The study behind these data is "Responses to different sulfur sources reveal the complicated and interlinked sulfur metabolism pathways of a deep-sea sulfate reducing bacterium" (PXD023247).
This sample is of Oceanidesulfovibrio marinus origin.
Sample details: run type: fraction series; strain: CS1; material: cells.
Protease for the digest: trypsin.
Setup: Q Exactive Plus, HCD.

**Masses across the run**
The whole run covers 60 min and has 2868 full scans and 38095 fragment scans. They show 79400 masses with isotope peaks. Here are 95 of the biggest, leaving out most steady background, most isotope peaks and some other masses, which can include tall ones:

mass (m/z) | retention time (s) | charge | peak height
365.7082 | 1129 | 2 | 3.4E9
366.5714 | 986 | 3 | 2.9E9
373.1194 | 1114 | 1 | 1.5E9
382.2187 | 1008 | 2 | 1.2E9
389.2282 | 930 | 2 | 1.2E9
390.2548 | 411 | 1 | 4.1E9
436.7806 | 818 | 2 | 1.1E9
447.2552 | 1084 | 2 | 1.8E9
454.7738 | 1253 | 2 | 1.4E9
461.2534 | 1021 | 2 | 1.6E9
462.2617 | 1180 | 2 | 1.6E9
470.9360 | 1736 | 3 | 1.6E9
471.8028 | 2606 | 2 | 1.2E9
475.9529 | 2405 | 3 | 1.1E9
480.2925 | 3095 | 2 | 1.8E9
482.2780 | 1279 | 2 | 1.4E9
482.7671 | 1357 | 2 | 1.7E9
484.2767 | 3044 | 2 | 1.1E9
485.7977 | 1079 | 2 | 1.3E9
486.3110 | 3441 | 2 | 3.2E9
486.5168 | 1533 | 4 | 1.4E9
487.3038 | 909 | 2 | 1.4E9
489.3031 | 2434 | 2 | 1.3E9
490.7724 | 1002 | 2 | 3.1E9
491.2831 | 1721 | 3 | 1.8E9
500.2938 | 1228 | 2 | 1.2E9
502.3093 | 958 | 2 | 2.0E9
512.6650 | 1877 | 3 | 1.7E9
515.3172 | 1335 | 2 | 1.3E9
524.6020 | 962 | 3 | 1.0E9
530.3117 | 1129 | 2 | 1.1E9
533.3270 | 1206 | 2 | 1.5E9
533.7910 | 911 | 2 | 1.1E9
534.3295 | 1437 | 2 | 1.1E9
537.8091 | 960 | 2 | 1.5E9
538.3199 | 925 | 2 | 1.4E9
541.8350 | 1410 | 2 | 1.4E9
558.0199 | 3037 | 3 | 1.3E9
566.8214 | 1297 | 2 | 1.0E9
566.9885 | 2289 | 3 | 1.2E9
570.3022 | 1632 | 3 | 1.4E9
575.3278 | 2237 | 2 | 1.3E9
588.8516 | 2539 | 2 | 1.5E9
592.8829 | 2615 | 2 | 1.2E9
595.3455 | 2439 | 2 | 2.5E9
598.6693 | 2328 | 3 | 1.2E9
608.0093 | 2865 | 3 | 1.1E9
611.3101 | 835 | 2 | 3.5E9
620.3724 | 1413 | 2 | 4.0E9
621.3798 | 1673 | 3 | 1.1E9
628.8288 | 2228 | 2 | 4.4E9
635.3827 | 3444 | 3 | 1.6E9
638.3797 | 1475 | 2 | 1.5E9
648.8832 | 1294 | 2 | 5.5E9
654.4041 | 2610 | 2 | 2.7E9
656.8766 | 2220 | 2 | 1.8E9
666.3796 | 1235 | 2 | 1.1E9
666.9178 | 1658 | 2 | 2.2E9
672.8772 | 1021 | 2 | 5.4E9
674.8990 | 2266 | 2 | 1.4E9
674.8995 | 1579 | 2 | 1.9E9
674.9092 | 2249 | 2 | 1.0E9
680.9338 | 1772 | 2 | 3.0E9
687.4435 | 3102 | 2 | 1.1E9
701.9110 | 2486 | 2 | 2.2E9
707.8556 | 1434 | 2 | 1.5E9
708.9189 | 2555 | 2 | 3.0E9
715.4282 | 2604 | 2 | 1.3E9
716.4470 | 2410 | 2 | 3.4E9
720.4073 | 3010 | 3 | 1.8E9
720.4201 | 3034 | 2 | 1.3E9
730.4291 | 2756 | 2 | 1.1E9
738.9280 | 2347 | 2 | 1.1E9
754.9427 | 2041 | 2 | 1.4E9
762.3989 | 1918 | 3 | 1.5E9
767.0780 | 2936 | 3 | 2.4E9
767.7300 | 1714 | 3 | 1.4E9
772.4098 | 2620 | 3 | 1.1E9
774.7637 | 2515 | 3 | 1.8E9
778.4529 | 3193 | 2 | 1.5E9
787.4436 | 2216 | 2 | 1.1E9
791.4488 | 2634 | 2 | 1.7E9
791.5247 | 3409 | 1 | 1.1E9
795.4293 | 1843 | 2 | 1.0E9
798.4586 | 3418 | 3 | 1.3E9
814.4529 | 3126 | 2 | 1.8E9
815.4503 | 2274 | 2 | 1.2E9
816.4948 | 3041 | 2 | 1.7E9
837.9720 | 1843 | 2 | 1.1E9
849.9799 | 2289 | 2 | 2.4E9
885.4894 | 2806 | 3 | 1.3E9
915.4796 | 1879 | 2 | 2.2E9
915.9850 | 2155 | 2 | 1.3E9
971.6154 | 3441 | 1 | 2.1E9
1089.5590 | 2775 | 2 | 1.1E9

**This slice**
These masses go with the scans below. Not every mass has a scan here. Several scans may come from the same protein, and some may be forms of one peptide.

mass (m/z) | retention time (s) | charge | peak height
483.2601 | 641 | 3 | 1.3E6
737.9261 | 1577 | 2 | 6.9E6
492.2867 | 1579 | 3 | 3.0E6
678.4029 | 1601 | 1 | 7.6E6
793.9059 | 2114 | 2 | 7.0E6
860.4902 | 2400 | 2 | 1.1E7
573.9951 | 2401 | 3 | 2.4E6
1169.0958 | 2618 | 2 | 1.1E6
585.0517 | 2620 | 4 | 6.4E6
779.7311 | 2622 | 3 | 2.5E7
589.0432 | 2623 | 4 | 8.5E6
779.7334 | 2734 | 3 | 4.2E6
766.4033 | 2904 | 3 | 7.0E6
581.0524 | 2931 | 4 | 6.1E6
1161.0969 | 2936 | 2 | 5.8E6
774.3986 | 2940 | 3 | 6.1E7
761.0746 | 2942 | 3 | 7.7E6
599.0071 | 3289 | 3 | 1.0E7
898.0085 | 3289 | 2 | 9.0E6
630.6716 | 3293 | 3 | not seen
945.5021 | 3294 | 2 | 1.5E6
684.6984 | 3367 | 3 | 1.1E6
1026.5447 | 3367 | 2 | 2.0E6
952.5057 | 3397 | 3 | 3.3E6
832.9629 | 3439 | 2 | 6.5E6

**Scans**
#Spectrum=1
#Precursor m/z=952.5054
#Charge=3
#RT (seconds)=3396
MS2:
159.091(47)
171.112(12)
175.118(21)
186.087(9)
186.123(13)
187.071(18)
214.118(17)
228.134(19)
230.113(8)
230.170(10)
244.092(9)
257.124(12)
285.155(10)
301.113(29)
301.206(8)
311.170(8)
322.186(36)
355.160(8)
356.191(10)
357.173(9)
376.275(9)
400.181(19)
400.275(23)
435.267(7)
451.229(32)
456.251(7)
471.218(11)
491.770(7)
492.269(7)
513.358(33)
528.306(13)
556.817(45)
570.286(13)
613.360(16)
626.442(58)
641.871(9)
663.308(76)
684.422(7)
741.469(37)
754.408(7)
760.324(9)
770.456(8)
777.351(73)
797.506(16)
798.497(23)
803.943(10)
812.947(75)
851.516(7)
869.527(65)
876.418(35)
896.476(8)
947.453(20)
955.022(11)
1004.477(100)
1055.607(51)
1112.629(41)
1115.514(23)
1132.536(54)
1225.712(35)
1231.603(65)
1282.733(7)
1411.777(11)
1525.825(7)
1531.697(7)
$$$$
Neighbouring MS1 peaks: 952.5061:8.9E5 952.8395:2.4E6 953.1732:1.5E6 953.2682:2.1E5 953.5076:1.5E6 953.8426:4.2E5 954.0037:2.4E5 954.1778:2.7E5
Peak identities: 159.091: imm. W, 171.112: internal GL, 175.118: y1+, 186.087: internal QG, 186.123: internal NV-CO, 187.071: internal GE, 214.118: internal NV, 228.134: internal VQ, 230.170: whole tag, 244.092: internal EN, 257.124: internal QGA, 285.155: internal VQG, 301.113: internal GEN, 301.206: b1+, 311.170: internal VNP, 322.186: y2+, 356.191: internal VQGA, 400.181: internal GENV, 400.275: b2+, 451.229: y3+, 513.358: b3+, 626.442: b4+, 663.308: y5+, 741.469: b5+, 760.324: y6-NH3+, 777.351: y6+, 798.497: b6+, 851.516: b7-H2O+, 869.527: b7+, 876.418: y7+, 947.453: y8+, 1004.477: y9+, 1055.607: b8+, 1112.629: b9+, 1132.536: y10+, 1225.712: b10+, 1231.603: y11+, 1282.733: b11+, 1411.777: b12+, 1525.825: b13+
Top candidate: [TMT6plex]-AVLIN[Deamidated]GAWGLGENVVQGAVNPDEFR (prob. 99%)
Protein: Phosphoenolpyruvate synthase (ppsA, A0ABX6NM34)

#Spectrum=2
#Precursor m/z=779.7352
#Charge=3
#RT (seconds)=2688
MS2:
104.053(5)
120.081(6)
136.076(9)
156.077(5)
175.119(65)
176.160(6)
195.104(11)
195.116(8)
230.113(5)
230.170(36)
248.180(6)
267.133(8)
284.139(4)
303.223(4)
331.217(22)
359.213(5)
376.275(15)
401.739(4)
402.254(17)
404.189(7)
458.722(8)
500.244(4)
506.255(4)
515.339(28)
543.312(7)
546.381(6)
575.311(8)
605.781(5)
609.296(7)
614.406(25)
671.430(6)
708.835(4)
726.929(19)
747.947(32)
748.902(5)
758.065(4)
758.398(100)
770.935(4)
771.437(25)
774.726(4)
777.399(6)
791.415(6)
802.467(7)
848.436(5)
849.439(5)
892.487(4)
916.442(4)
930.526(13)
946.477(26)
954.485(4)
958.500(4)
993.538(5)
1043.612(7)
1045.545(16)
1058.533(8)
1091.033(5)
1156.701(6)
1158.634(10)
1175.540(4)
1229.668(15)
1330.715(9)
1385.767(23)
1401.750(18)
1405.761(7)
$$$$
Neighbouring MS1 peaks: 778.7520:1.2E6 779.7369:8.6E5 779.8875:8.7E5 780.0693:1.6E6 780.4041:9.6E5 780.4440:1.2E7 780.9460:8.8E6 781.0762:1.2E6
Peak identities: 104.053: imm. M, 120.081: imm. F, 230.170: whole tag, 331.217: a1+, 359.213: b1+, 376.275: y1+, 402.254: a2+, 546.381: y3+, 758.398: parent-CH4SO+++, 777.399: b5+, 848.436: b6+
Top candidate: [TMT6plex]-EAFAEAPQDSFVTM[Oxidation]GIK[TMT6plex] plus a sodium ion in place of a proton (+21.982 Da), site not determined (prob. 40%)
Protein: DUF4198 domain-containing protein (DQK91_18590, A0A6P1ZCS2), if the peptide is right

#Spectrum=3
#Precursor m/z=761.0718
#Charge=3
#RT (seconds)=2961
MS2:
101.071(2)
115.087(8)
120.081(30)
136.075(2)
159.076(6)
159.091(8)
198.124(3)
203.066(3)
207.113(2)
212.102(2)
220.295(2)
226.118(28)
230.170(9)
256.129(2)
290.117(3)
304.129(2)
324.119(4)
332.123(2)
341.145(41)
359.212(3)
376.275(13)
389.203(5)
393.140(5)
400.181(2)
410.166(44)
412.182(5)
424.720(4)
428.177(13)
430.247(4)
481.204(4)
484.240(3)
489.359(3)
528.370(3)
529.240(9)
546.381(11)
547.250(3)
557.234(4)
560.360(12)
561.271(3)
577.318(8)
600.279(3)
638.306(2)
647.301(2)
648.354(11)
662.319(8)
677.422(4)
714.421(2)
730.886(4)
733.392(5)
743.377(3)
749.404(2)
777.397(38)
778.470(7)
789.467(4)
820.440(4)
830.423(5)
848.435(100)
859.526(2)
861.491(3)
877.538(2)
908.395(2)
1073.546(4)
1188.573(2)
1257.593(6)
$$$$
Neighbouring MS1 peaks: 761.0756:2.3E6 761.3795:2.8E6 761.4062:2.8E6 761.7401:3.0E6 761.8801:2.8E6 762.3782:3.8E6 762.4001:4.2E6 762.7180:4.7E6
Peak identities: 101.071: imm. Q, 120.081: imm. F, 198.124: internal PQ-CO, 226.118: internal PQ, 230.170: whole tag, 290.117: internal TMG, 332.123: internal DS[Dehydrated]F, 341.145: internal PQD, 359.212: b1+, 376.275: y1+, 410.166: internal PQDS[Dehydrated], 412.182: internal APQD, 430.247: b2+, 489.359: y2+, 528.370: y3-H2O+, 546.381: y3+, 557.234: internal PQDS[Dehydrated]F, 577.318: b3+, 648.354: b4+, 677.422: y4+, 749.404: a5+, 777.397: b5+, 778.470: y5+, 820.440: a6+, 830.423: b6-H2O+, 848.435: b6+, 859.526: y6-H2O+, 877.538: y6+, 1073.546: b8+, 1188.573: b9+, 1257.593: b10+
Top candidate: [TMT6plex]-EAFAEAPQDS[Dehydrated]FVTMGIK[TMT6plex] (prob. 75%); [TMT6plex]-EAFAEAPQD[Dehydrated]SFVTMGIK[TMT6plex] (prob. 5%)
The fragments leave the site open.
Protein: DUF4198 domain-containing protein (DQK91_18590, A0A6P1ZCS2), if the peptide is right

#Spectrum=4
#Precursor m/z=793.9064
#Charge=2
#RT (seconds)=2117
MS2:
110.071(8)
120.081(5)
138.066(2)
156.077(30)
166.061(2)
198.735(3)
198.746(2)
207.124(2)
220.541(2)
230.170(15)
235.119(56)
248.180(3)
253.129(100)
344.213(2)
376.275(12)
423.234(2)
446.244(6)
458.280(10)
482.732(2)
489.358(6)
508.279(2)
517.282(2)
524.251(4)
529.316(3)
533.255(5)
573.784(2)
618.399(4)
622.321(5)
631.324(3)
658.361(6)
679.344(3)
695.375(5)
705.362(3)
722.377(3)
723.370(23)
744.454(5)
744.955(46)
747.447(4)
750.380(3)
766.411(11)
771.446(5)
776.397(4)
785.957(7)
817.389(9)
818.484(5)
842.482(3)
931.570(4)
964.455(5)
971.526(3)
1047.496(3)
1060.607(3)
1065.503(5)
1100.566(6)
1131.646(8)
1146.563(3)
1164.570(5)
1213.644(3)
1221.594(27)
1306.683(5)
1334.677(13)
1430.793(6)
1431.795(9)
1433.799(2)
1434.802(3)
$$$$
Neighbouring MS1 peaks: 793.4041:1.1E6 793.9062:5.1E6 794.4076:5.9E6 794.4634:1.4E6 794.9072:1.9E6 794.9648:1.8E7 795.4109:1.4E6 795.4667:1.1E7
Peak identities: 110.071: imm. H, 120.081: imm. F, 138.066: y1-H2O+, 156.077: y1+, 230.170: whole tag, 235.119: y2-H2O+, 253.129: y2+, 423.234: y4+, 446.244: b2+, 517.282: b3+, 631.324: b4+, 817.389: b6+, 964.455: b7+, 1047.496: b8-H2O+, 1065.503: b8+, 1146.563: b9-H2O+, 1164.570: b9+, 1221.594: b10+, 1306.683: a11+, 1334.677: b11+
Top candidate: [TMT6plex]-TDANGEFTVGIPH (prob. 99%)
Protein: DUF4198 domain-containing protein (DQK91_18590, A0A6P1ZCS2)

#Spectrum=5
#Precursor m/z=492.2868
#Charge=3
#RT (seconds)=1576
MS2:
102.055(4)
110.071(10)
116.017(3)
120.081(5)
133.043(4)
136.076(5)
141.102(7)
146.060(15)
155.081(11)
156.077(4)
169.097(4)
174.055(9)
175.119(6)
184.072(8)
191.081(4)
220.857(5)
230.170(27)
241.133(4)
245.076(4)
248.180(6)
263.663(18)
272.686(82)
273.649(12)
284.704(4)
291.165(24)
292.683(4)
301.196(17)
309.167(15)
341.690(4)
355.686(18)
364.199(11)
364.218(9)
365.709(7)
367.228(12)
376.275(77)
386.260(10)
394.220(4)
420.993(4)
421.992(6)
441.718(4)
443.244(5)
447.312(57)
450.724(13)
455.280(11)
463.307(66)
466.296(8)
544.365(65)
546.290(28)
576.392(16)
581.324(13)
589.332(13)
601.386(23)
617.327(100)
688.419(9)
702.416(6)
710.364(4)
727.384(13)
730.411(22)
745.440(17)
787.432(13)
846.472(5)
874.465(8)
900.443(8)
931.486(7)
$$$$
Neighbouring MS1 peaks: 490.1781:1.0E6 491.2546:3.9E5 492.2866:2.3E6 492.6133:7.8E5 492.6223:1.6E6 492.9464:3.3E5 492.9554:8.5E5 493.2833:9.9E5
Peak identities: 133.043: imm. C(cam), 141.102: internal PA-CO, 155.081: internal GP, 169.097: internal PA, 230.170: whole tag, 272.686: y3++, 292.683: y4-NH3++, 301.196: y4++, 364.218: y6-H2O++, 376.275: y1+, 386.260: b2+, 447.312: y2+, 544.365: y3+, 546.290: b3+, 589.332: a4+, 601.386: y4+, 617.327: b4+, 688.419: y5+, 702.416: a5+, 730.411: b5+, 745.440: y6+, 787.432: b6+, 846.472: a7+, 874.465: b7+, 931.486: b8+
Top candidate: [TMT6plex]-GVC[Carbamidomethyl]ALGSGPAK[TMT6plex] (prob. 99%)
Protein: DUF4198 domain-containing protein (DQK91_18590, A0A6P1ZCS2)

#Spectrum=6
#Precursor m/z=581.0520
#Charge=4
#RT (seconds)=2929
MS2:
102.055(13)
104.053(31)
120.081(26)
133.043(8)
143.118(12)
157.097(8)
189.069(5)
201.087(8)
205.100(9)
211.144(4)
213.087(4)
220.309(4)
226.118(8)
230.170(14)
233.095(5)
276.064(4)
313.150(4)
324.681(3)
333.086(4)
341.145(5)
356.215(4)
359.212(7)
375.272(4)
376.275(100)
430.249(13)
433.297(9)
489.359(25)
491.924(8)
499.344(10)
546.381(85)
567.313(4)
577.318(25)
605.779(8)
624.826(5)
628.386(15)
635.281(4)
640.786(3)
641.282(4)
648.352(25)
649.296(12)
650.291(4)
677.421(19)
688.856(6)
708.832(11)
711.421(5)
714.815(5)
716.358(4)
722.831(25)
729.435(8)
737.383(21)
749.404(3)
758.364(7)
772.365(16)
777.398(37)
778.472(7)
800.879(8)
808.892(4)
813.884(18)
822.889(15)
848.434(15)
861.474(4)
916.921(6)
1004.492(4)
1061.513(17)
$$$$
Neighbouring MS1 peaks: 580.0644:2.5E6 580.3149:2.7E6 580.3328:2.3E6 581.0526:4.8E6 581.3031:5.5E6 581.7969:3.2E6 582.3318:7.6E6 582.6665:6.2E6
Peak identities: 102.055: imm. E, 104.053: imm. M, 120.081: imm. F, 189.069: internal MG, 201.087: internal AE, 205.100: internal TM-CO, 226.118: internal PQ, 230.170: whole tag, 233.095: internal TM, 359.212: b1+, 376.275: y1+, 430.249: b2+, 489.359: y2+, 546.381: y3+, 577.318: b3+, 624.826: y9++, 648.352: b4+, 677.421: y4+, 688.856: y10++, 737.383: y11++, 749.404: a5+, 777.398: b5+, 778.472: y5+, 848.434: b6+
Top candidate: [TMT6plex]-EAFAEAPQDSFVTMGIK[TMT6plex], carrying a sodium ion in place of a proton (+21.982 Da) at an undetermined site (prob. 90%)
Protein: DUF4198 domain-containing protein (DQK91_18590, A0A6P1ZCS2)

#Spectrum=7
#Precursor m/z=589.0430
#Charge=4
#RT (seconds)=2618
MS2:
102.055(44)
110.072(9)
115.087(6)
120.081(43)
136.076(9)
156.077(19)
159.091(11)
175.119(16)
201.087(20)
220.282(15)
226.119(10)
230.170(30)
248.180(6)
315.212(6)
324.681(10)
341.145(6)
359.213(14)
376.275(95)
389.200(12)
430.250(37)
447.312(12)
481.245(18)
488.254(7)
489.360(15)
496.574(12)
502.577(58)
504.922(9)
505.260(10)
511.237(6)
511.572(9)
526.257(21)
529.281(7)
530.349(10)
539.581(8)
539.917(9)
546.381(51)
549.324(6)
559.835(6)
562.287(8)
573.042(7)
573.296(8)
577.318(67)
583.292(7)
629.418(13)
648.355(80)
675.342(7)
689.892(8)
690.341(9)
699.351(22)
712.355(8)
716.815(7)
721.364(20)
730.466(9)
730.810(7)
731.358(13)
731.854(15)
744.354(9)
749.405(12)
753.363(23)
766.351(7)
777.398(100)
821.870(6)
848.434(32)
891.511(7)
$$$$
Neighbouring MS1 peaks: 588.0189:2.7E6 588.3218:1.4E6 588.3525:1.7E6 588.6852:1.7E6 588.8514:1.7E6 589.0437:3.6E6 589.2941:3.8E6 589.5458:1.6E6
Compared with scan 6, the neutral mass is about 31.96 Da heavier. Shared peaks include scan 6's b2+, b3+, b4+, b5+, b6+, y1+, y2+ and y3+. Moved by the same mass, divided by the ion's charge: that scan's y11++ to 753.363.
Peak identities: 102.055: imm. E, 120.081: imm. F, 201.087: internal AE, 226.119: internal PQ, 230.170: whole tag, 359.213: b1+, 376.275: y1+, 430.250: b2+, 489.360: y2+, 546.381: y3+, 549.324: a3+, 573.042: parent-CH4SO++++, 573.296: parent-CH4SO++++ isotope, 577.318: b3+, 629.418: y4-CH4SO+, 648.355: b4+, 721.364: y11-CH4SO++, 730.466: y5-CH4SO+, 744.354: y11-H2O++, 749.405: a5+, 753.363: y11++, 777.398: b5+, 848.434: b6+
Top candidate: [TMT6plex]-EAFAEAPQDSFVTM[Oxidation]GIK[TMT6plex] + a calcium ion in place of two protons (+37.947 Da) (site open) (prob. 90%)
Protein: DUF4198 domain-containing protein (DQK91_18590, A0A6P1ZCS2)

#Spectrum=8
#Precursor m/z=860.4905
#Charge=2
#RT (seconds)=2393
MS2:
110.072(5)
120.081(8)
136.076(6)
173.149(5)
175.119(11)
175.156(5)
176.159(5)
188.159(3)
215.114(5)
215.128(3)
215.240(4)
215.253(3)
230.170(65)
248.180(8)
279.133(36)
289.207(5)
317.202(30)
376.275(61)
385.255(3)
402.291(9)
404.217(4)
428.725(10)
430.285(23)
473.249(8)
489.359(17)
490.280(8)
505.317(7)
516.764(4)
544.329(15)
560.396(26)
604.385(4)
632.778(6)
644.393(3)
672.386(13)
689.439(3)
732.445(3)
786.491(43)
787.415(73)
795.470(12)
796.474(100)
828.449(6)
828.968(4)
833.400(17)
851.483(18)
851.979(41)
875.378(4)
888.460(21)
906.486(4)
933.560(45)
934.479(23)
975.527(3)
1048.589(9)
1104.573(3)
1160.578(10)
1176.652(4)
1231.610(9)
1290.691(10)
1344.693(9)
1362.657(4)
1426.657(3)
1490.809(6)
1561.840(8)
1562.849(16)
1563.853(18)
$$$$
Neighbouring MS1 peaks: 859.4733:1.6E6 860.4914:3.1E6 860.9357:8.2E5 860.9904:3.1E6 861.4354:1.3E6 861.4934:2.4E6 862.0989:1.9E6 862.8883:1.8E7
Peak identities: 120.081: imm. F, 230.170: whole tag, 289.207: a1+, 317.202: b1+, 376.275: y1+, 402.291: a2+, 430.285: b2+, 489.359: y2+, 544.329: b3+, 560.396: y3+, 644.393: a4+, 672.386: b4+, 689.439: y4+, 786.491: y5+, 787.415: b5+, 851.483: parent-H2O++, 851.979: parent-NH3++, 906.486: a6+, 933.560: y6+, 934.479: b6+, 1048.589: y7+, 1160.578: b8+, 1176.652: y8+, 1231.610: b9+, 1290.691: y9+, 1344.693: b10+
Top candidate: [TMT6plex]-SINQDFPEALK[TMT6plex] (prob. 99%)
Protein: Response regulator (DQK91_04695, A0A6P1ZK40)

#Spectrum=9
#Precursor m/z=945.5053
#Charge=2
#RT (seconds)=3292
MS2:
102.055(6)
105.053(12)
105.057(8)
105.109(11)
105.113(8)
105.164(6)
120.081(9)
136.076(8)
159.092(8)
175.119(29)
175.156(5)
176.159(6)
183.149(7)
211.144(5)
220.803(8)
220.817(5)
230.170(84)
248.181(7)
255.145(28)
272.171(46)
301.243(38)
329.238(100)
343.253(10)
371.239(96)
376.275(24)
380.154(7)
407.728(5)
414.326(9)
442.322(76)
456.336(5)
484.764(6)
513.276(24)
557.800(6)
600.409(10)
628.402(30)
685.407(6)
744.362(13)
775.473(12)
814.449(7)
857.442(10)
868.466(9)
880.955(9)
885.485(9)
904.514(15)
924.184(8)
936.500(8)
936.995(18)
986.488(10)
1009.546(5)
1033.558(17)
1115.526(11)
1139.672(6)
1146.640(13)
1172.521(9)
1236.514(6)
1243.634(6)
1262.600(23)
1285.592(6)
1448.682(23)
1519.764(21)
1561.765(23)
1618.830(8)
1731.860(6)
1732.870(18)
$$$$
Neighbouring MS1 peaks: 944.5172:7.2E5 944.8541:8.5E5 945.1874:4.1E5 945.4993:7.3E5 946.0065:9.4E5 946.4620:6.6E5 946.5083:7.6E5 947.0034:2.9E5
Peak identities: 102.055: imm. E, 120.081: imm. F, 159.092: imm. W, 175.119: y1+, 230.170: whole tag, 255.145: y2-NH3+, 272.171: y2+, 301.243: a1+, 329.238: b1+, 371.239: y3+, 414.326: a2+, 442.322: b2+, 600.409: a3+, 628.402: b3+, 744.362: y7+, 775.473: b4+, 857.442: y8+, 904.514: b5+, 936.500: parent-H2O++, 936.995: parent-NH3++, 986.488: y9+, 1033.558: b6+, 1115.526: y10+, 1146.640: b7+, 1262.600: y11+, 1448.682: y12+, 1519.764: b11+, 1561.765: y13+, 1618.830: b12+
Top candidate: [TMT6plex]-VLWFEELGNSDVPR (prob. 99%)
Protein: Phosphoenolpyruvate synthase (ppsA, A0ABX6NM34)

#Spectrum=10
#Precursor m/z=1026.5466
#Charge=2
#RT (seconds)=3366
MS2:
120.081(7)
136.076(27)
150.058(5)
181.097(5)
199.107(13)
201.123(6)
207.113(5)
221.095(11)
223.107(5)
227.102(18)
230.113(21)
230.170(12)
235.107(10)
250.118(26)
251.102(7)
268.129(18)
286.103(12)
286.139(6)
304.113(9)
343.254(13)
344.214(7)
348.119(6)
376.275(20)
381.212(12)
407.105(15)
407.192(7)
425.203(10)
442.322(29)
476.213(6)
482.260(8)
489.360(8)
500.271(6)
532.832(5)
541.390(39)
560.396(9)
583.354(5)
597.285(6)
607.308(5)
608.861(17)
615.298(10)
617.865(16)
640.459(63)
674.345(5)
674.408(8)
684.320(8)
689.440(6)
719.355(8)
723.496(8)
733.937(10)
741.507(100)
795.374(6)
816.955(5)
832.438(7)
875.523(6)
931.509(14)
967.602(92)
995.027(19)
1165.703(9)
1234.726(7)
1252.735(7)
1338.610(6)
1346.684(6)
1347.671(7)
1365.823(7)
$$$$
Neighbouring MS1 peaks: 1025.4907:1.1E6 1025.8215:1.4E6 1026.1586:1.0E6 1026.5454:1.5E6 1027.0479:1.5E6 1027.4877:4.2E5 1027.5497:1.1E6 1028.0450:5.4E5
Peak identities: 136.076: imm. Y, 150.058: y1+, 181.097: internal TP-H2O, 199.107: internal TP, 201.123: internal VT, 207.113: internal YA-CO, 221.095: y2+, 223.107: internal SY-CO, 227.102: internal PE, 230.170: whole tag, 235.107: internal YA, 251.102: internal SY, 268.129: internal PTS-H2O, 286.103: internal TDS-H2O, 286.139: internal PTS, 304.113: internal TDS, 343.254: b1+, 425.203: internal TPEP, 442.322: b2+, 500.271: internal PTSLT, 541.390: b3+, 615.298: internal PTSLTD, 640.459: b4+, 723.496: b5-H2O+, 741.507: b5+, 967.602: b7+, 1165.703: b9+, 1234.726: b10-H2O+, 1252.735: b10+, 1365.823: b11+
Top candidate: [TMT6plex]-LVVVTPEPTSLTDSYAM (prob. 99%)
Protein: MinD/ParA family protein (DQK91_20840, A0A6P1ZDY4)

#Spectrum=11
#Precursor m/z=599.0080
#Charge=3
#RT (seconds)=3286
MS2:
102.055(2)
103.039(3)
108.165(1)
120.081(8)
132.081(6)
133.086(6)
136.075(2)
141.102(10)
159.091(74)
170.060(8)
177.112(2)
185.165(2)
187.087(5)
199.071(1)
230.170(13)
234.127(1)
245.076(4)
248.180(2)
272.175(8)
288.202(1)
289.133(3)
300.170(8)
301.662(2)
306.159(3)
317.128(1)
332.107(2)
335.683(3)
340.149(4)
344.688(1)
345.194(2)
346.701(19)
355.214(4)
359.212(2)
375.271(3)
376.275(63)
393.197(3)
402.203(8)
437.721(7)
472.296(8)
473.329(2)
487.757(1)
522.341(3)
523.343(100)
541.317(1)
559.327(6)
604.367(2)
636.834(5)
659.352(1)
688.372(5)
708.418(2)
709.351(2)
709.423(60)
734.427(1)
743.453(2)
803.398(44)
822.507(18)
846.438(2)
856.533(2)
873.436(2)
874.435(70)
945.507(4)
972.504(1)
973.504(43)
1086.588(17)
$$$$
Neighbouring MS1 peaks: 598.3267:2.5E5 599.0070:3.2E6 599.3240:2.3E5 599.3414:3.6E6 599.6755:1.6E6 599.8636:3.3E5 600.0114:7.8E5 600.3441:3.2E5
Peak identities: 102.055: imm. E, 120.081: imm. F, 159.091: imm. W, 230.170: whole tag, 245.076: internal Q[Deamidated]D, 272.175: internal LW-CO, 300.170: internal LW, 332.107: internal SQ[Deamidated]D, 346.701: y3-NH3++, 355.214: y3++, 359.212: b1+, 376.275: y1+, 472.296: b2+, 523.343: y2+, 541.317: b3-H2O+, 559.327: b3+, 688.372: b4+, 709.423: y3+, 803.398: b5+, 822.507: y4+, 846.438: a6+, 874.435: b6+, 945.507: a7+, 973.504: b7+, 1086.588: b8+
Top candidate: [TMT6plex]-ELSQ[Deamidated]DAVLWFK[TMT6plex] (prob. 99%)
Protein: DUF4198 domain-containing protein (DQK91_18590, A0A6P1ZCS2)

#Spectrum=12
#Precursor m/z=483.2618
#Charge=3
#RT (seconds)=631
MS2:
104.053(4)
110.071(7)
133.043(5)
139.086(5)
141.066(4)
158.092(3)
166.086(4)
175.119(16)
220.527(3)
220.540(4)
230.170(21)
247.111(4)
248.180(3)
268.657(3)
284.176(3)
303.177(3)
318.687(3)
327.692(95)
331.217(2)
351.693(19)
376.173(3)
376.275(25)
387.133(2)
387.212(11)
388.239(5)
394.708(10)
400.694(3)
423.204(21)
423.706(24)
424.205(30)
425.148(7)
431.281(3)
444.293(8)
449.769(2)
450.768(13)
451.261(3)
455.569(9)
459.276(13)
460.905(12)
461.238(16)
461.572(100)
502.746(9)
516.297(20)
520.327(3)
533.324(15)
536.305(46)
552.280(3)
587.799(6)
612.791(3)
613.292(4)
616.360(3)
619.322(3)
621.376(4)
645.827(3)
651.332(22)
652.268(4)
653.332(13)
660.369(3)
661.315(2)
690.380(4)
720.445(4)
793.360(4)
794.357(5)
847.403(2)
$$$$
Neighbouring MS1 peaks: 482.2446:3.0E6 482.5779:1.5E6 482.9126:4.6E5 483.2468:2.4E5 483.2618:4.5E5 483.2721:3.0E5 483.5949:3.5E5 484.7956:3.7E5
Peak identities: 158.092: y1-NH3+, 175.119: y1+, 230.170: whole tag, 331.217: b1+, 388.239: b2+, 394.708: b5++, 444.293: y4+, 502.746: b7++, 552.280: b8++, 587.799: b9++, 660.369: y6+
Top candidate: [TMT6plex]-TGREDTDVAVR (prob. 90%)
Protein: Phosphoenolpyruvate synthase (ppsA, A0ABX6NM34)

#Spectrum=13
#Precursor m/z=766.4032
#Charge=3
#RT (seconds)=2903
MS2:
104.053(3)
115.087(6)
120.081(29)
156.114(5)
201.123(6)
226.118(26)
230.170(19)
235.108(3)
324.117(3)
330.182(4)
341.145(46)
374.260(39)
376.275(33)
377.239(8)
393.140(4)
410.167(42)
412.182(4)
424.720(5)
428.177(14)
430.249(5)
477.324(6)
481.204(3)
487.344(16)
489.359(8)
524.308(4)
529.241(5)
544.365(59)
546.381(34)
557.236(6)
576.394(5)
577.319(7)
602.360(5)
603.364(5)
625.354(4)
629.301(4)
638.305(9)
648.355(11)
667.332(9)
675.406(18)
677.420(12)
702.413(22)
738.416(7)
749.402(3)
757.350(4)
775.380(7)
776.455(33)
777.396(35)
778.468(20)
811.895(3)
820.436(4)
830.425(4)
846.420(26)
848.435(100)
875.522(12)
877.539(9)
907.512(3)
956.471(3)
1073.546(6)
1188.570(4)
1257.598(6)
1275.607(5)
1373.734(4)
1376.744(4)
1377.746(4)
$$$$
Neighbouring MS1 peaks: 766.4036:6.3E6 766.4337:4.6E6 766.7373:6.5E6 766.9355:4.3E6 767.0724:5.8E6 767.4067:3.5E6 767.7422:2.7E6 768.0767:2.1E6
Relative to scan 7, the neutral mass is about 55.96 Da lighter. The peaks in common include scan 7's b2+, b3+, b4+, b5+, b6+, y1+, y2+ and y3+.
Peak identities: 104.053: imm. M, 120.081: imm. F, 230.170: whole tag, 330.182: internal FVT[Dehydrated], 341.145: internal PQD, 376.275: y1+, 412.182: internal APQD, 428.177: internal PQDS, 430.249: b2+, 489.359: y2+, 546.381: y3+, 577.319: b3+, 648.355: b4+, 675.406: y4-H2O+, 749.402: a5+, 776.455: y5+, 777.396: b5+, 820.436: a6+, 830.425: b6-H2O+, 848.435: b6+, 875.522: y6+, 1073.546: b8+, 1188.570: b9+, 1257.598: b10-H2O+, 1275.607: b10+
Top candidate: [TMT6plex]-EAFAEAPQDSFVT[Dehydrated]M[Oxidation]GIK[TMT6plex] (prob. 85%)
Protein: DUF4198 domain-containing protein (DQK91_18590, A0A6P1ZCS2)

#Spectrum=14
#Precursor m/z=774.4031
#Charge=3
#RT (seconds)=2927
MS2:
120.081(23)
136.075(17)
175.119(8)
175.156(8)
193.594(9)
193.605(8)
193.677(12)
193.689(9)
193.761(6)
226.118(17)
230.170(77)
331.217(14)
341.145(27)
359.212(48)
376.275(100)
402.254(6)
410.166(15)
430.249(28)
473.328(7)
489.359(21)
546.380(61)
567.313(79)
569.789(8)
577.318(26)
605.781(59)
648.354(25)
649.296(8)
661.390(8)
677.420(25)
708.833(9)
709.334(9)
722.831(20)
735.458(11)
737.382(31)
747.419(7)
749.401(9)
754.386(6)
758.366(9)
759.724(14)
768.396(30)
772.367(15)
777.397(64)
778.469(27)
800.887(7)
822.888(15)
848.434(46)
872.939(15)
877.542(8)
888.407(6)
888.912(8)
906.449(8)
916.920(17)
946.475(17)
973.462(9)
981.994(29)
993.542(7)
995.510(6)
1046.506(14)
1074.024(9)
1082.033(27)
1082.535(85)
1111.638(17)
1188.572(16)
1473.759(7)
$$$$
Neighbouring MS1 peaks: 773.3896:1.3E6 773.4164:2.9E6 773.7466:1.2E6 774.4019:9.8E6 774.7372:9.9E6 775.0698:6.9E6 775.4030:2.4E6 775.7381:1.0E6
Same neutral mass as scan 6, at another charge and at about the same time. Shared peaks include scan 6's b5+, b6+, y1+, y2+, y3+, y4+, y5+ and y11++.
Peak identities: 120.081: imm. F, 226.118: internal PQ, 230.170: whole tag, 331.217: a1+, 359.212: b1+, 376.275: y1+, 402.254: a2+, 430.249: b2+, 489.359: y2+, 546.380: y3+, 577.318: b3+, 648.354: b4+, 677.420: y4+, 737.382: y11++, 749.401: a5+, 768.396: parent-H2O+++, 777.397: b5+, 778.469: y5+, 848.434: b6+, 872.939: y14++, 877.542: y6+, 946.475: y15++, 981.994: y16++, 1111.638: y8+, 1473.759: y11+
Top candidate: [TMT6plex]-EAFAEAPQDSFVTMGIK[TMT6plex] with a sodium ion in place of a proton (+21.982 Da); the site is not settled (prob. 90%)
Protein: DUF4198 domain-containing protein (DQK91_18590, A0A6P1ZCS2)

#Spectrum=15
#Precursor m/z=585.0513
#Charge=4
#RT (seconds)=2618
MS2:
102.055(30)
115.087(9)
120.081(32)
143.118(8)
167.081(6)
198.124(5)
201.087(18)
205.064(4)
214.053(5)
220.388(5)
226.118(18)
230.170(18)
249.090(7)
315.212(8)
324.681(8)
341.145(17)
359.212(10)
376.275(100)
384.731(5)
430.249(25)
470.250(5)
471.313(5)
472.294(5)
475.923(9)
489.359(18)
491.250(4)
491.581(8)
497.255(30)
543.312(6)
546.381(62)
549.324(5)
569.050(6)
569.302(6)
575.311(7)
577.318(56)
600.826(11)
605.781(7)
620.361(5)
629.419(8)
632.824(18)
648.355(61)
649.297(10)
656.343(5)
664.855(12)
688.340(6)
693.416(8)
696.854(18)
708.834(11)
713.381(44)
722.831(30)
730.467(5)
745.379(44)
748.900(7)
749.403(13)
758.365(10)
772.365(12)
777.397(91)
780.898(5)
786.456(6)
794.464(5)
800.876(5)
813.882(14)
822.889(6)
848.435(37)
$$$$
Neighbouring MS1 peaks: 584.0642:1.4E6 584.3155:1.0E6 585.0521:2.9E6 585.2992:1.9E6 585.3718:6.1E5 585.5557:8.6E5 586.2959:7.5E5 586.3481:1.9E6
Relative to scan 14, the neutral mass is about 15.99 Da heavier. Shared peaks include scan 14's b2+, b3+, b4+, b5+, b6+, y1+, y2+ and y3+. Shifted by that mass, divided by the ion's charge: scan 14's y4+ to 693.416, y5+ to 794.464, y11++ to 745.379.
Peak identities: 102.055: imm. E, 120.081: imm. F, 198.124: internal PQ-CO, 201.087: internal AE, 205.064: internal M[Oxidation]G, 226.118: internal PQ, 230.170: whole tag, 249.090: internal TM[Oxidation], 359.212: b1+, 376.275: y1+, 430.249: b2+, 489.359: y2+, 546.381: y3+, 549.324: a3+, 569.050: parent-CH4SO++++, 569.302: parent-CH4SO++++ isotope, 577.318: b3+, 600.826: y9-CH4SO++, 620.361: a4+, 629.419: y4-CH4SO+, 632.824: y9++, 648.355: b4+, 664.855: y10-CH4SO++, 688.340: y10-NH3++, 693.416: y4+, 696.854: y10++, 713.381: y11-CH4SO++, 730.467: y5-CH4SO+, 745.379: y11++, 748.900: y12-CH4SO++, 749.403: a5+, 777.397: b5+, 780.898: y12++, 794.464: y5+, 848.435: b6+
Top candidate: [TMT6plex]-EAFAEAPQDSFVTM[Oxidation]GIK[TMT6plex] with a sodium ion in place of a proton (+21.982 Da) (unlocalised) (prob. 90%)
Protein: DUF4198 domain-containing protein (DQK91_18590, A0A6P1ZCS2)

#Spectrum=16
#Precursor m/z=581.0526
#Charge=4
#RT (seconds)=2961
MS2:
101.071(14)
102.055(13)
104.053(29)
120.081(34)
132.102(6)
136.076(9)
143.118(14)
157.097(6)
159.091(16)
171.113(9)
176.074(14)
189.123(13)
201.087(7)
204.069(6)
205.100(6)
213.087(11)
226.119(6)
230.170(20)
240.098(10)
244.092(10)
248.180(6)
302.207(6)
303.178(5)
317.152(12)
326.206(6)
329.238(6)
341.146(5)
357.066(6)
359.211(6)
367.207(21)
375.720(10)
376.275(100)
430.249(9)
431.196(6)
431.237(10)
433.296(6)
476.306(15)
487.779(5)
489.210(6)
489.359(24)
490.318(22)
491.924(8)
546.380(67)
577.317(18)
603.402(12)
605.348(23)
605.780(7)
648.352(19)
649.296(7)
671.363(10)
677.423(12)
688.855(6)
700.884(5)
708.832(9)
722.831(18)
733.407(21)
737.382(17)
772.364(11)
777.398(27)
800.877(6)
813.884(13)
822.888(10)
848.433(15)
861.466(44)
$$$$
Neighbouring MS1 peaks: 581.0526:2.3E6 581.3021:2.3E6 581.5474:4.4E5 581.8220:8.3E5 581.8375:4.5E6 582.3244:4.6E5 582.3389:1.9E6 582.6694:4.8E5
The same precursor as scan 6. Shared peaks include scan 6's b5+, b6+, y1+, y2+, y3+, y4+, y10++ and y11++.
Peak identities: 101.071: imm. Q, 102.055: imm. E, 104.053: imm. M, 120.081: imm. F, 143.118: internal GI-CO, 171.113: internal GI, 201.087: internal AE, 226.119: internal PQ, 230.170: whole tag, 359.211: b1+, 376.275: y1+, 430.249: b2+, 489.359: y2+, 546.380: y3+, 577.317: b3+, 648.352: b4+, 677.423: y4+, 688.855: y10++, 737.382: y11++, 777.398: b5+, 848.433: b6+
Top candidate: [TMT6plex]-EAFAEAPQDSFVTMGIK[TMT6plex] with a sodium ion in place of a proton (+21.982 Da) (unlocalised) (prob. 90%)
Protein: DUF4198 domain-containing protein (DQK91_18590, A0A6P1ZCS2)

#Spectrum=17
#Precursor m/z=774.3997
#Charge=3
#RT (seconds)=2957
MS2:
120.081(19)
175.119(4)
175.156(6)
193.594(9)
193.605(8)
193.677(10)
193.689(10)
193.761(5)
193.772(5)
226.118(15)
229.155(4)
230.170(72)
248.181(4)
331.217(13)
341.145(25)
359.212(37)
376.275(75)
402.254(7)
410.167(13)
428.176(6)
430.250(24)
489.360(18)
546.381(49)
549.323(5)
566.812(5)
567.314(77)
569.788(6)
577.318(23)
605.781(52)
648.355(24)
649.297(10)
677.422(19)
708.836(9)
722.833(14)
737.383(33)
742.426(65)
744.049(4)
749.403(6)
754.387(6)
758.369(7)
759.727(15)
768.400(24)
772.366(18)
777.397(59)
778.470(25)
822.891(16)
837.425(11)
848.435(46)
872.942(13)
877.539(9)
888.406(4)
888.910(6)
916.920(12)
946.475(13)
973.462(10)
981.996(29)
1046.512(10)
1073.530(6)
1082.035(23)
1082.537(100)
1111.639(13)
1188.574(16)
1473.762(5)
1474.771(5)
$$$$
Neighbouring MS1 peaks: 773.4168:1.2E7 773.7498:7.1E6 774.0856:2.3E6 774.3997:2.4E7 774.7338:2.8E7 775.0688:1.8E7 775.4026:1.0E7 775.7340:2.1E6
Same neutral mass as scan 6, in a different charge state and at about the same time. Recurring here: that scan's b5+, b6+, y1+, y2+, y3+, y4+, y5+ and y11++.
Peak identities: 120.081: imm. F, 226.118: internal PQ, 230.170: whole tag, 331.217: a1+, 359.212: b1+, 376.275: y1+, 402.254: a2+, 430.250: b2+, 489.360: y2+, 546.381: y3+, 549.323: a3+, 577.318: b3+, 648.355: b4+, 677.422: y4+, 737.383: y11++, 749.403: a5+, 768.400: parent-H2O+++, 777.397: b5+, 778.470: y5+, 837.425: y13++, 848.435: b6+, 872.942: y14++, 877.539: y6+, 946.475: y15++, 981.996: y16++, 1111.639: y8+, 1473.762: y11+, 1474.771: y11+ isotope
Top candidate: [TMT6plex]-EAFAEAPQDSFVTMGIK[TMT6plex], carrying a sodium ion in place of a proton (+21.982 Da) at an undetermined site (prob. 90%)
Protein: DUF4198 domain-containing protein (DQK91_18590, A0A6P1ZCS2)

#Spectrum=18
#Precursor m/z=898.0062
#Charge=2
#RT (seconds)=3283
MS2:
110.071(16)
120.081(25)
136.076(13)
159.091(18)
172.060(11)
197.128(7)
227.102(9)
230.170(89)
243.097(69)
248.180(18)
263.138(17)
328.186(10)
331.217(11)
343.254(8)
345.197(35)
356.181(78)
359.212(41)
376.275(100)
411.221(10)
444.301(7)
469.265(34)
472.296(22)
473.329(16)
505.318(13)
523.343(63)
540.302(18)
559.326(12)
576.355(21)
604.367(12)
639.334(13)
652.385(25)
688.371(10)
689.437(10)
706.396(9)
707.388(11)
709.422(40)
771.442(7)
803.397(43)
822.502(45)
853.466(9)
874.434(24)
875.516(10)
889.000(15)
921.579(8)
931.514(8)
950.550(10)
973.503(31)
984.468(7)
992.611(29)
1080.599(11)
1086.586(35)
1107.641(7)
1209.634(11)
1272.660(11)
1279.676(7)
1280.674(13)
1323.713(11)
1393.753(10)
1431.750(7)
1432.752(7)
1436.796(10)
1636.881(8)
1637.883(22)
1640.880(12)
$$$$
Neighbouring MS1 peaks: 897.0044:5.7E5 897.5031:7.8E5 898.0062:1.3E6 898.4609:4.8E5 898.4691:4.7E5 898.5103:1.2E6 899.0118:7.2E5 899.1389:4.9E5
Same neutral mass as scan 11, in a different charge state and at about the same time. Shared peaks include scan 11's b5+, b6+, b7+, b8+, y1+, y2+, y3+ and y4+.
Peak identities: 120.081: imm. F, 159.091: imm. W, 230.170: whole tag, 331.217: a1+, 359.212: b1+, 376.275: y1+, 444.301: a2+, 472.296: b2+, 523.343: y2+, 559.326: b3+, 688.371: b4+, 709.422: y3+, 803.397: b5+, 822.502: y4+, 874.434: b6+, 889.000: parent-H2O++, 921.579: y5+, 973.503: b7+, 992.611: y6+, 1086.586: b8+, 1107.641: y7+, 1272.660: b9+, 1323.713: y9+, 1436.796: y10+
Top candidate: [TMT6plex]-ELSQ[Deamidated]DAVLWFK[TMT6plex] (prob. 99%)
Protein: DUF4198 domain-containing protein (DQK91_18590, A0A6P1ZCS2)

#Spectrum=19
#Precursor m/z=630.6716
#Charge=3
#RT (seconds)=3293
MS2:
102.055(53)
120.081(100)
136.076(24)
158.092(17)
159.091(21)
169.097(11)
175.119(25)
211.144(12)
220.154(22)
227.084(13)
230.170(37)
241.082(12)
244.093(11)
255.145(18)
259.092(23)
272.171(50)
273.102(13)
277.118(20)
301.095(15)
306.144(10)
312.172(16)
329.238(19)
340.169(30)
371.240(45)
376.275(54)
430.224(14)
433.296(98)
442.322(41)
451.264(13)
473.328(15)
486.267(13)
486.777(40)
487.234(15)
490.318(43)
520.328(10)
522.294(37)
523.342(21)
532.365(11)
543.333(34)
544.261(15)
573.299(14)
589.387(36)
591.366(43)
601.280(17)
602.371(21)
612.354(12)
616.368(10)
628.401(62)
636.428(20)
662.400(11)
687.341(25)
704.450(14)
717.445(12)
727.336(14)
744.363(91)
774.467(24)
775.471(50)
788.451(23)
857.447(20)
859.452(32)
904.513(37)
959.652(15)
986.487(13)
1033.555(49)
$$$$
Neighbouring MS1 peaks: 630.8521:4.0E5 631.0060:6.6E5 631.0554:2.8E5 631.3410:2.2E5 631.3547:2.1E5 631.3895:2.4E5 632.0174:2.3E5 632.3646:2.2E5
The same neutral mass as scan 9, in a different charge state and at about the same time. Shared peaks include scan 9's b5+, b6+, y1+, y2+, y3+, y7+, y8+ and y9+.
Peak identities: 102.055: imm. E, 120.081: imm. F, 158.092: y1-NH3+, 159.091: imm. W, 175.119: y1+, 230.170: whole tag, 241.082: internal EE-H2O, 255.145: y2-NH3+, 259.092: internal EE, 272.171: y2+, 277.118: internal FE, 329.238: b1+, 371.240: y3+, 442.322: b2+, 486.267: y4+, 573.299: y5+, 628.401: b3+, 687.341: y6+, 727.336: y7-NH3+, 744.363: y7+, 775.471: b4+, 857.447: y8+, 904.513: b5+, 986.487: y9+, 1033.555: b6+
Top candidate: [TMT6plex]-VLWFEELGNSDVPR (prob. 99%)
Protein: Phosphoenolpyruvate synthase (ppsA, A0ABX6NM34)

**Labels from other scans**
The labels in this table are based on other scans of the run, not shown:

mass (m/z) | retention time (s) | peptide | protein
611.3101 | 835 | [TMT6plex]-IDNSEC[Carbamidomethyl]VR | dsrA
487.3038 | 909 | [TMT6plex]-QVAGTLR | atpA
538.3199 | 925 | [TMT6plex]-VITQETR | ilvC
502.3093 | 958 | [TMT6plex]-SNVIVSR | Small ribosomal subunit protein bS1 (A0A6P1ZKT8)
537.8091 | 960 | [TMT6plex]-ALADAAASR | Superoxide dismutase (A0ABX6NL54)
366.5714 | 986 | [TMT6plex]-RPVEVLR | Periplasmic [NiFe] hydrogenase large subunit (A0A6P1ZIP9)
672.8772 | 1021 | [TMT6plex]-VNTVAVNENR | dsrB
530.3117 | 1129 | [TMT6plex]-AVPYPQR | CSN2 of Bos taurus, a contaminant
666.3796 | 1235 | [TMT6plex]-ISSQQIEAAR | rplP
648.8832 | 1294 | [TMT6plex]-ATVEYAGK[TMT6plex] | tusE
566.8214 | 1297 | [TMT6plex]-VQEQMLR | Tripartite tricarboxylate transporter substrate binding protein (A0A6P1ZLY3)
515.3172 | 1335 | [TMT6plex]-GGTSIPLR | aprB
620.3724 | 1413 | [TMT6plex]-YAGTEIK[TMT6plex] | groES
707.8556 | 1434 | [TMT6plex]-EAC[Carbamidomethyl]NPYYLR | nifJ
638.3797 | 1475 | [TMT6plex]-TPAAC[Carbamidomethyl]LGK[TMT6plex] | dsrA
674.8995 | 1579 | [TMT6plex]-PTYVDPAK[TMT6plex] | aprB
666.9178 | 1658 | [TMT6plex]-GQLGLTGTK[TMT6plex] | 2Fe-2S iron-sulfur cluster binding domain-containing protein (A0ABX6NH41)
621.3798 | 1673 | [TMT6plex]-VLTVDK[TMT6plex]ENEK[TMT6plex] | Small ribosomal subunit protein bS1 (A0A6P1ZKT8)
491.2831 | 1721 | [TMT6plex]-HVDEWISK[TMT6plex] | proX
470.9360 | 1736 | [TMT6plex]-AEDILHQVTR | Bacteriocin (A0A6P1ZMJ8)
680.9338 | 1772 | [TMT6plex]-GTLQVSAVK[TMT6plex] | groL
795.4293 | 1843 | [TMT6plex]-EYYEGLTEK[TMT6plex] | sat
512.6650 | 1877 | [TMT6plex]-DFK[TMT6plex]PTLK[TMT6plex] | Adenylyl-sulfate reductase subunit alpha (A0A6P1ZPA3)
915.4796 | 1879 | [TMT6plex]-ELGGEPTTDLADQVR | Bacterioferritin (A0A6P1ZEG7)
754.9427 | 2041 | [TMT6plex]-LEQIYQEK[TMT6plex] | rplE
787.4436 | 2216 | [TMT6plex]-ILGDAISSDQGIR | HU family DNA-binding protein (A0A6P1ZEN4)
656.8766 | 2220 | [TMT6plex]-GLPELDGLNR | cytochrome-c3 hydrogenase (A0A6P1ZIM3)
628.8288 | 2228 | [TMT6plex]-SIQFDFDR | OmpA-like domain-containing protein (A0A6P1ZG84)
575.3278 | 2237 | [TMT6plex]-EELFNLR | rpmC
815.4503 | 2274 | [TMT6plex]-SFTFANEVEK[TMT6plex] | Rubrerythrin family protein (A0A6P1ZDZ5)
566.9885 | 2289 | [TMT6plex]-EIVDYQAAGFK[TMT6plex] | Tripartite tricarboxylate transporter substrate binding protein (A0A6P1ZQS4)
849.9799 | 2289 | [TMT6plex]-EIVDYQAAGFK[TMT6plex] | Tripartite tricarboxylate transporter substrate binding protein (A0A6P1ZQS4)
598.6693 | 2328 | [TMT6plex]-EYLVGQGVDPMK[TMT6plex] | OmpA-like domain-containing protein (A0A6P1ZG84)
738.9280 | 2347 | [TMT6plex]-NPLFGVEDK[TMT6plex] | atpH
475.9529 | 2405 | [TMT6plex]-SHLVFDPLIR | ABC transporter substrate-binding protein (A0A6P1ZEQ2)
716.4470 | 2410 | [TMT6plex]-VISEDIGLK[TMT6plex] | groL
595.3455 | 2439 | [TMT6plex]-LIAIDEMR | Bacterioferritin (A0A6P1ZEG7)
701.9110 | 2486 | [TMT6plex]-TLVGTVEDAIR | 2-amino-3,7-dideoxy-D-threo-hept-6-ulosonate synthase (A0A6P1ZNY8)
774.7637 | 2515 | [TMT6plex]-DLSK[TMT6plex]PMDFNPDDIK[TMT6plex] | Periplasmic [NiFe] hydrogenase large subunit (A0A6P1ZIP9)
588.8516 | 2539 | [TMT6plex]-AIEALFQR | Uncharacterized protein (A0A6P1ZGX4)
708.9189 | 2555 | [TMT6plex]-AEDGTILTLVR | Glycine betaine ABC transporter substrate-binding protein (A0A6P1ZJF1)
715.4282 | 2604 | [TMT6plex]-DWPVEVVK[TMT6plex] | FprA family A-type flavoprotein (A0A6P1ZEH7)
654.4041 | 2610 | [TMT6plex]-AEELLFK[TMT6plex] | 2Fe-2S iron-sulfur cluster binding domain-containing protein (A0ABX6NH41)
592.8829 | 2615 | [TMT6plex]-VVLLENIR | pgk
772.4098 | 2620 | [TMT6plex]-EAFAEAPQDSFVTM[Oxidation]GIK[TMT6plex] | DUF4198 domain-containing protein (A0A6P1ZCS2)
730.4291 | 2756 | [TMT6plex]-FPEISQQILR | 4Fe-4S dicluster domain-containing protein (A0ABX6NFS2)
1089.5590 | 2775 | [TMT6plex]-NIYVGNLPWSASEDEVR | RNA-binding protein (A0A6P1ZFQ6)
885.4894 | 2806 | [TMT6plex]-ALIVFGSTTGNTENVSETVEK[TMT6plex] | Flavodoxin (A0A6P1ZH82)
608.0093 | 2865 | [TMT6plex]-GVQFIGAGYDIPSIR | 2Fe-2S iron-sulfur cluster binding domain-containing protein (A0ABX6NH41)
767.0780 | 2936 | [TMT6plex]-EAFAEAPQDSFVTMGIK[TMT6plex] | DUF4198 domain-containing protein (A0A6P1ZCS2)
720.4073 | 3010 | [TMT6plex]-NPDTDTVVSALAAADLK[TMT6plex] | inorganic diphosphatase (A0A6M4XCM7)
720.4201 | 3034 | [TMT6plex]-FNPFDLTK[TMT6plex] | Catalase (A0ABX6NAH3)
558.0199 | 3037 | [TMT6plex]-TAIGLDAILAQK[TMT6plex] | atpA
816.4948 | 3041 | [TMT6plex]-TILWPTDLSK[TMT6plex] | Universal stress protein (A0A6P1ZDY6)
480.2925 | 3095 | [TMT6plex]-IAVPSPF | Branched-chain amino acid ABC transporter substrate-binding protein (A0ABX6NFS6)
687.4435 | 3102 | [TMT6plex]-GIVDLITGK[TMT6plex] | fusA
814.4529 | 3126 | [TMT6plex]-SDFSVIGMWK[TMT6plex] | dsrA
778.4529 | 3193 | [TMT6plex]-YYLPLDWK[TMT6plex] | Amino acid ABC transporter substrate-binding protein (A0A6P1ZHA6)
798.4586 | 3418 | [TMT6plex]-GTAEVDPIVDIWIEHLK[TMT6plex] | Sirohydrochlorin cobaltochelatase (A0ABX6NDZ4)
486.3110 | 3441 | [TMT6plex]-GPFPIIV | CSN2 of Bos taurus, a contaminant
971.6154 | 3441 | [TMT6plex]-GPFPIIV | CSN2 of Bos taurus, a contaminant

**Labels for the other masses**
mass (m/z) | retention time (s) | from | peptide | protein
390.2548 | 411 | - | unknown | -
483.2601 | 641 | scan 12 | [TMT6plex]-TGREDTDVAVR | ppsA
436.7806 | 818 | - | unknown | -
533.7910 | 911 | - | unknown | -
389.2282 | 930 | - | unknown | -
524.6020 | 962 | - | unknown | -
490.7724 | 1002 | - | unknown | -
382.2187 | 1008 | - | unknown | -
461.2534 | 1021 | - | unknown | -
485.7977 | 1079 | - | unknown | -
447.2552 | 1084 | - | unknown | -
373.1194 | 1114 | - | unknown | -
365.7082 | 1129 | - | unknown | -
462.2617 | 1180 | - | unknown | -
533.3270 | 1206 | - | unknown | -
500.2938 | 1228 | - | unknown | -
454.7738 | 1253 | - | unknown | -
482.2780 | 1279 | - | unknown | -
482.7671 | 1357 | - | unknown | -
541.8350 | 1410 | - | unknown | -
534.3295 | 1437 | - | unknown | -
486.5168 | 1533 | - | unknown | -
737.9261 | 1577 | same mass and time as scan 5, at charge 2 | [TMT6plex]-GVC[Carbamidomethyl]ALGSGPAK[TMT6plex] | DUF4198 domain-containing protein (A0A6P1ZCS2)
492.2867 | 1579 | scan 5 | [TMT6plex]-GVC[Carbamidomethyl]ALGSGPAK[TMT6plex] | DUF4198 domain-containing protein (A0A6P1ZCS2)
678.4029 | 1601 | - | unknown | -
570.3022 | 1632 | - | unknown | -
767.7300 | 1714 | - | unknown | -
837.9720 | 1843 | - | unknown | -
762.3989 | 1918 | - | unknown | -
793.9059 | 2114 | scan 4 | [TMT6plex]-TDANGEFTVGIPH | DUF4198 domain-containing protein (A0A6P1ZCS2)
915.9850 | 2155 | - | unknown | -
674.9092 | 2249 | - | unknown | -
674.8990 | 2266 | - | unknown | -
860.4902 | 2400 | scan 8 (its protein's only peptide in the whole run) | [TMT6plex]-SINQDFPEALK[TMT6plex] | Response regulator (A0A6P1ZK40) (rests on one peptide)
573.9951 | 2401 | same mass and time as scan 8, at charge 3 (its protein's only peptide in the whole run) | [TMT6plex]-SINQDFPEALK[TMT6plex] | Response regulator (A0A6P1ZK40) (rests on one peptide)
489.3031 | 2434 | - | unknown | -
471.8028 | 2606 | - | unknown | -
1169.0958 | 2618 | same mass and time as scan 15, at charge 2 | [TMT6plex]-EAFAEAPQDSFVTM[Oxidation]GIK[TMT6plex] with a sodium ion in place of a proton (+21.982 Da) (unlocalised) | DUF4198 domain-containing protein (A0A6P1ZCS2)
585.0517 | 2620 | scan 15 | [TMT6plex]-EAFAEAPQDSFVTM[Oxidation]GIK[TMT6plex], carrying a sodium ion in place of a proton (+21.982 Da) at an undetermined site | DUF4198 domain-containing protein (A0A6P1ZCS2)
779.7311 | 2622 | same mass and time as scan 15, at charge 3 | [TMT6plex]-EAFAEAPQDSFVTM[Oxidation]GIK[TMT6plex] with a sodium ion in place of a proton (+21.982 Da) (unlocalised) | DUF4198 domain-containing protein (A0A6P1ZCS2)
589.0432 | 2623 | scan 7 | [TMT6plex]-EAFAEAPQDSFVTM[Oxidation]GIK[TMT6plex] plus a calcium ion in place of two protons (+37.947 Da), site not determined | DUF4198 domain-containing protein (A0A6P1ZCS2)
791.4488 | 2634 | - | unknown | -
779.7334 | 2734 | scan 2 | [TMT6plex]-EAFAEAPQDSFVTM[Oxidation]GIK[TMT6plex] + a sodium ion in place of a proton (+21.982 Da) (site open) (only a guess) | DUF4198 domain-containing protein (A0A6P1ZCS2), if the peptide is right
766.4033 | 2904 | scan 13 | [TMT6plex]-EAFAEAPQDSFVT[Dehydrated]M[Oxidation]GIK[TMT6plex] | DUF4198 domain-containing protein (A0A6P1ZCS2)
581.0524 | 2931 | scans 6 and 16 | [TMT6plex]-EAFAEAPQDSFVTMGIK[TMT6plex] + a sodium ion in place of a proton (+21.982 Da) (site open) | DUF4198 domain-containing protein (A0A6P1ZCS2)
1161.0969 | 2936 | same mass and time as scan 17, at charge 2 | [TMT6plex]-EAFAEAPQDSFVTMGIK[TMT6plex] plus a sodium ion in place of a proton (+21.982 Da), site not determined | DUF4198 domain-containing protein (A0A6P1ZCS2)
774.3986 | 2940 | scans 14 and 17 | [TMT6plex]-EAFAEAPQDSFVTMGIK[TMT6plex] with a sodium ion in place of a proton (+21.982 Da); the site is not settled | DUF4198 domain-containing protein (A0A6P1ZCS2)
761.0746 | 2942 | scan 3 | [TMT6plex]-EAFAEAPQDS[Dehydrated]FVTMGIK[TMT6plex] (uncertain) | DUF4198 domain-containing protein (A0A6P1ZCS2), if the peptide is right
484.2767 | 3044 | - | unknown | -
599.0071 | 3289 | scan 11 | [TMT6plex]-ELSQ[Deamidated]DAVLWFK[TMT6plex] | DUF4198 domain-containing protein (A0A6P1ZCS2)
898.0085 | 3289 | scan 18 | [TMT6plex]-ELSQ[Deamidated]DAVLWFK[TMT6plex] | DUF4198 domain-containing protein (A0A6P1ZCS2)
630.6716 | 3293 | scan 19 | [TMT6plex]-VLWFEELGNSDVPR | ppsA
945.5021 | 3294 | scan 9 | [TMT6plex]-VLWFEELGNSDVPR | ppsA
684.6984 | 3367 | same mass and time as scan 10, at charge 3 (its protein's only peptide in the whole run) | [TMT6plex]-LVVVTPEPTSLTDSYAM | MinD/ParA family protein (A0A6P1ZDY4) (rests on one peptide)
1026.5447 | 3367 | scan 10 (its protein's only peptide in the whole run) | [TMT6plex]-LVVVTPEPTSLTDSYAM | MinD/ParA family protein (A0A6P1ZDY4) (rests on one peptide)
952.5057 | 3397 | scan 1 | [TMT6plex]-AVLIN[Deamidated]GAWGLGENVVQGAVNPDEFR | ppsA
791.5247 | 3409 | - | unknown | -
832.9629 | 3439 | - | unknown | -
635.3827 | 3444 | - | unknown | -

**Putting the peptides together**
- Scans 1, 9, 12 and 19: 3 peptides of Phosphoenolpyruvate synthase (ppsA, A0ABX6NM34). These scans cover residues 7-20, 115-125 and 216-240 of its 797 residues.
- Scans 4, 5, 6, 7, 11, 13, 14, 15, 16, 17 and 18: 4 peptides of DUF4198 domain-containing protein (DQK91_18590, A0A6P1ZCS2). These scans cover residues 208-237, 242-252 and 258-268 of its 273 residues. Scans 2 and 3 may belong here too.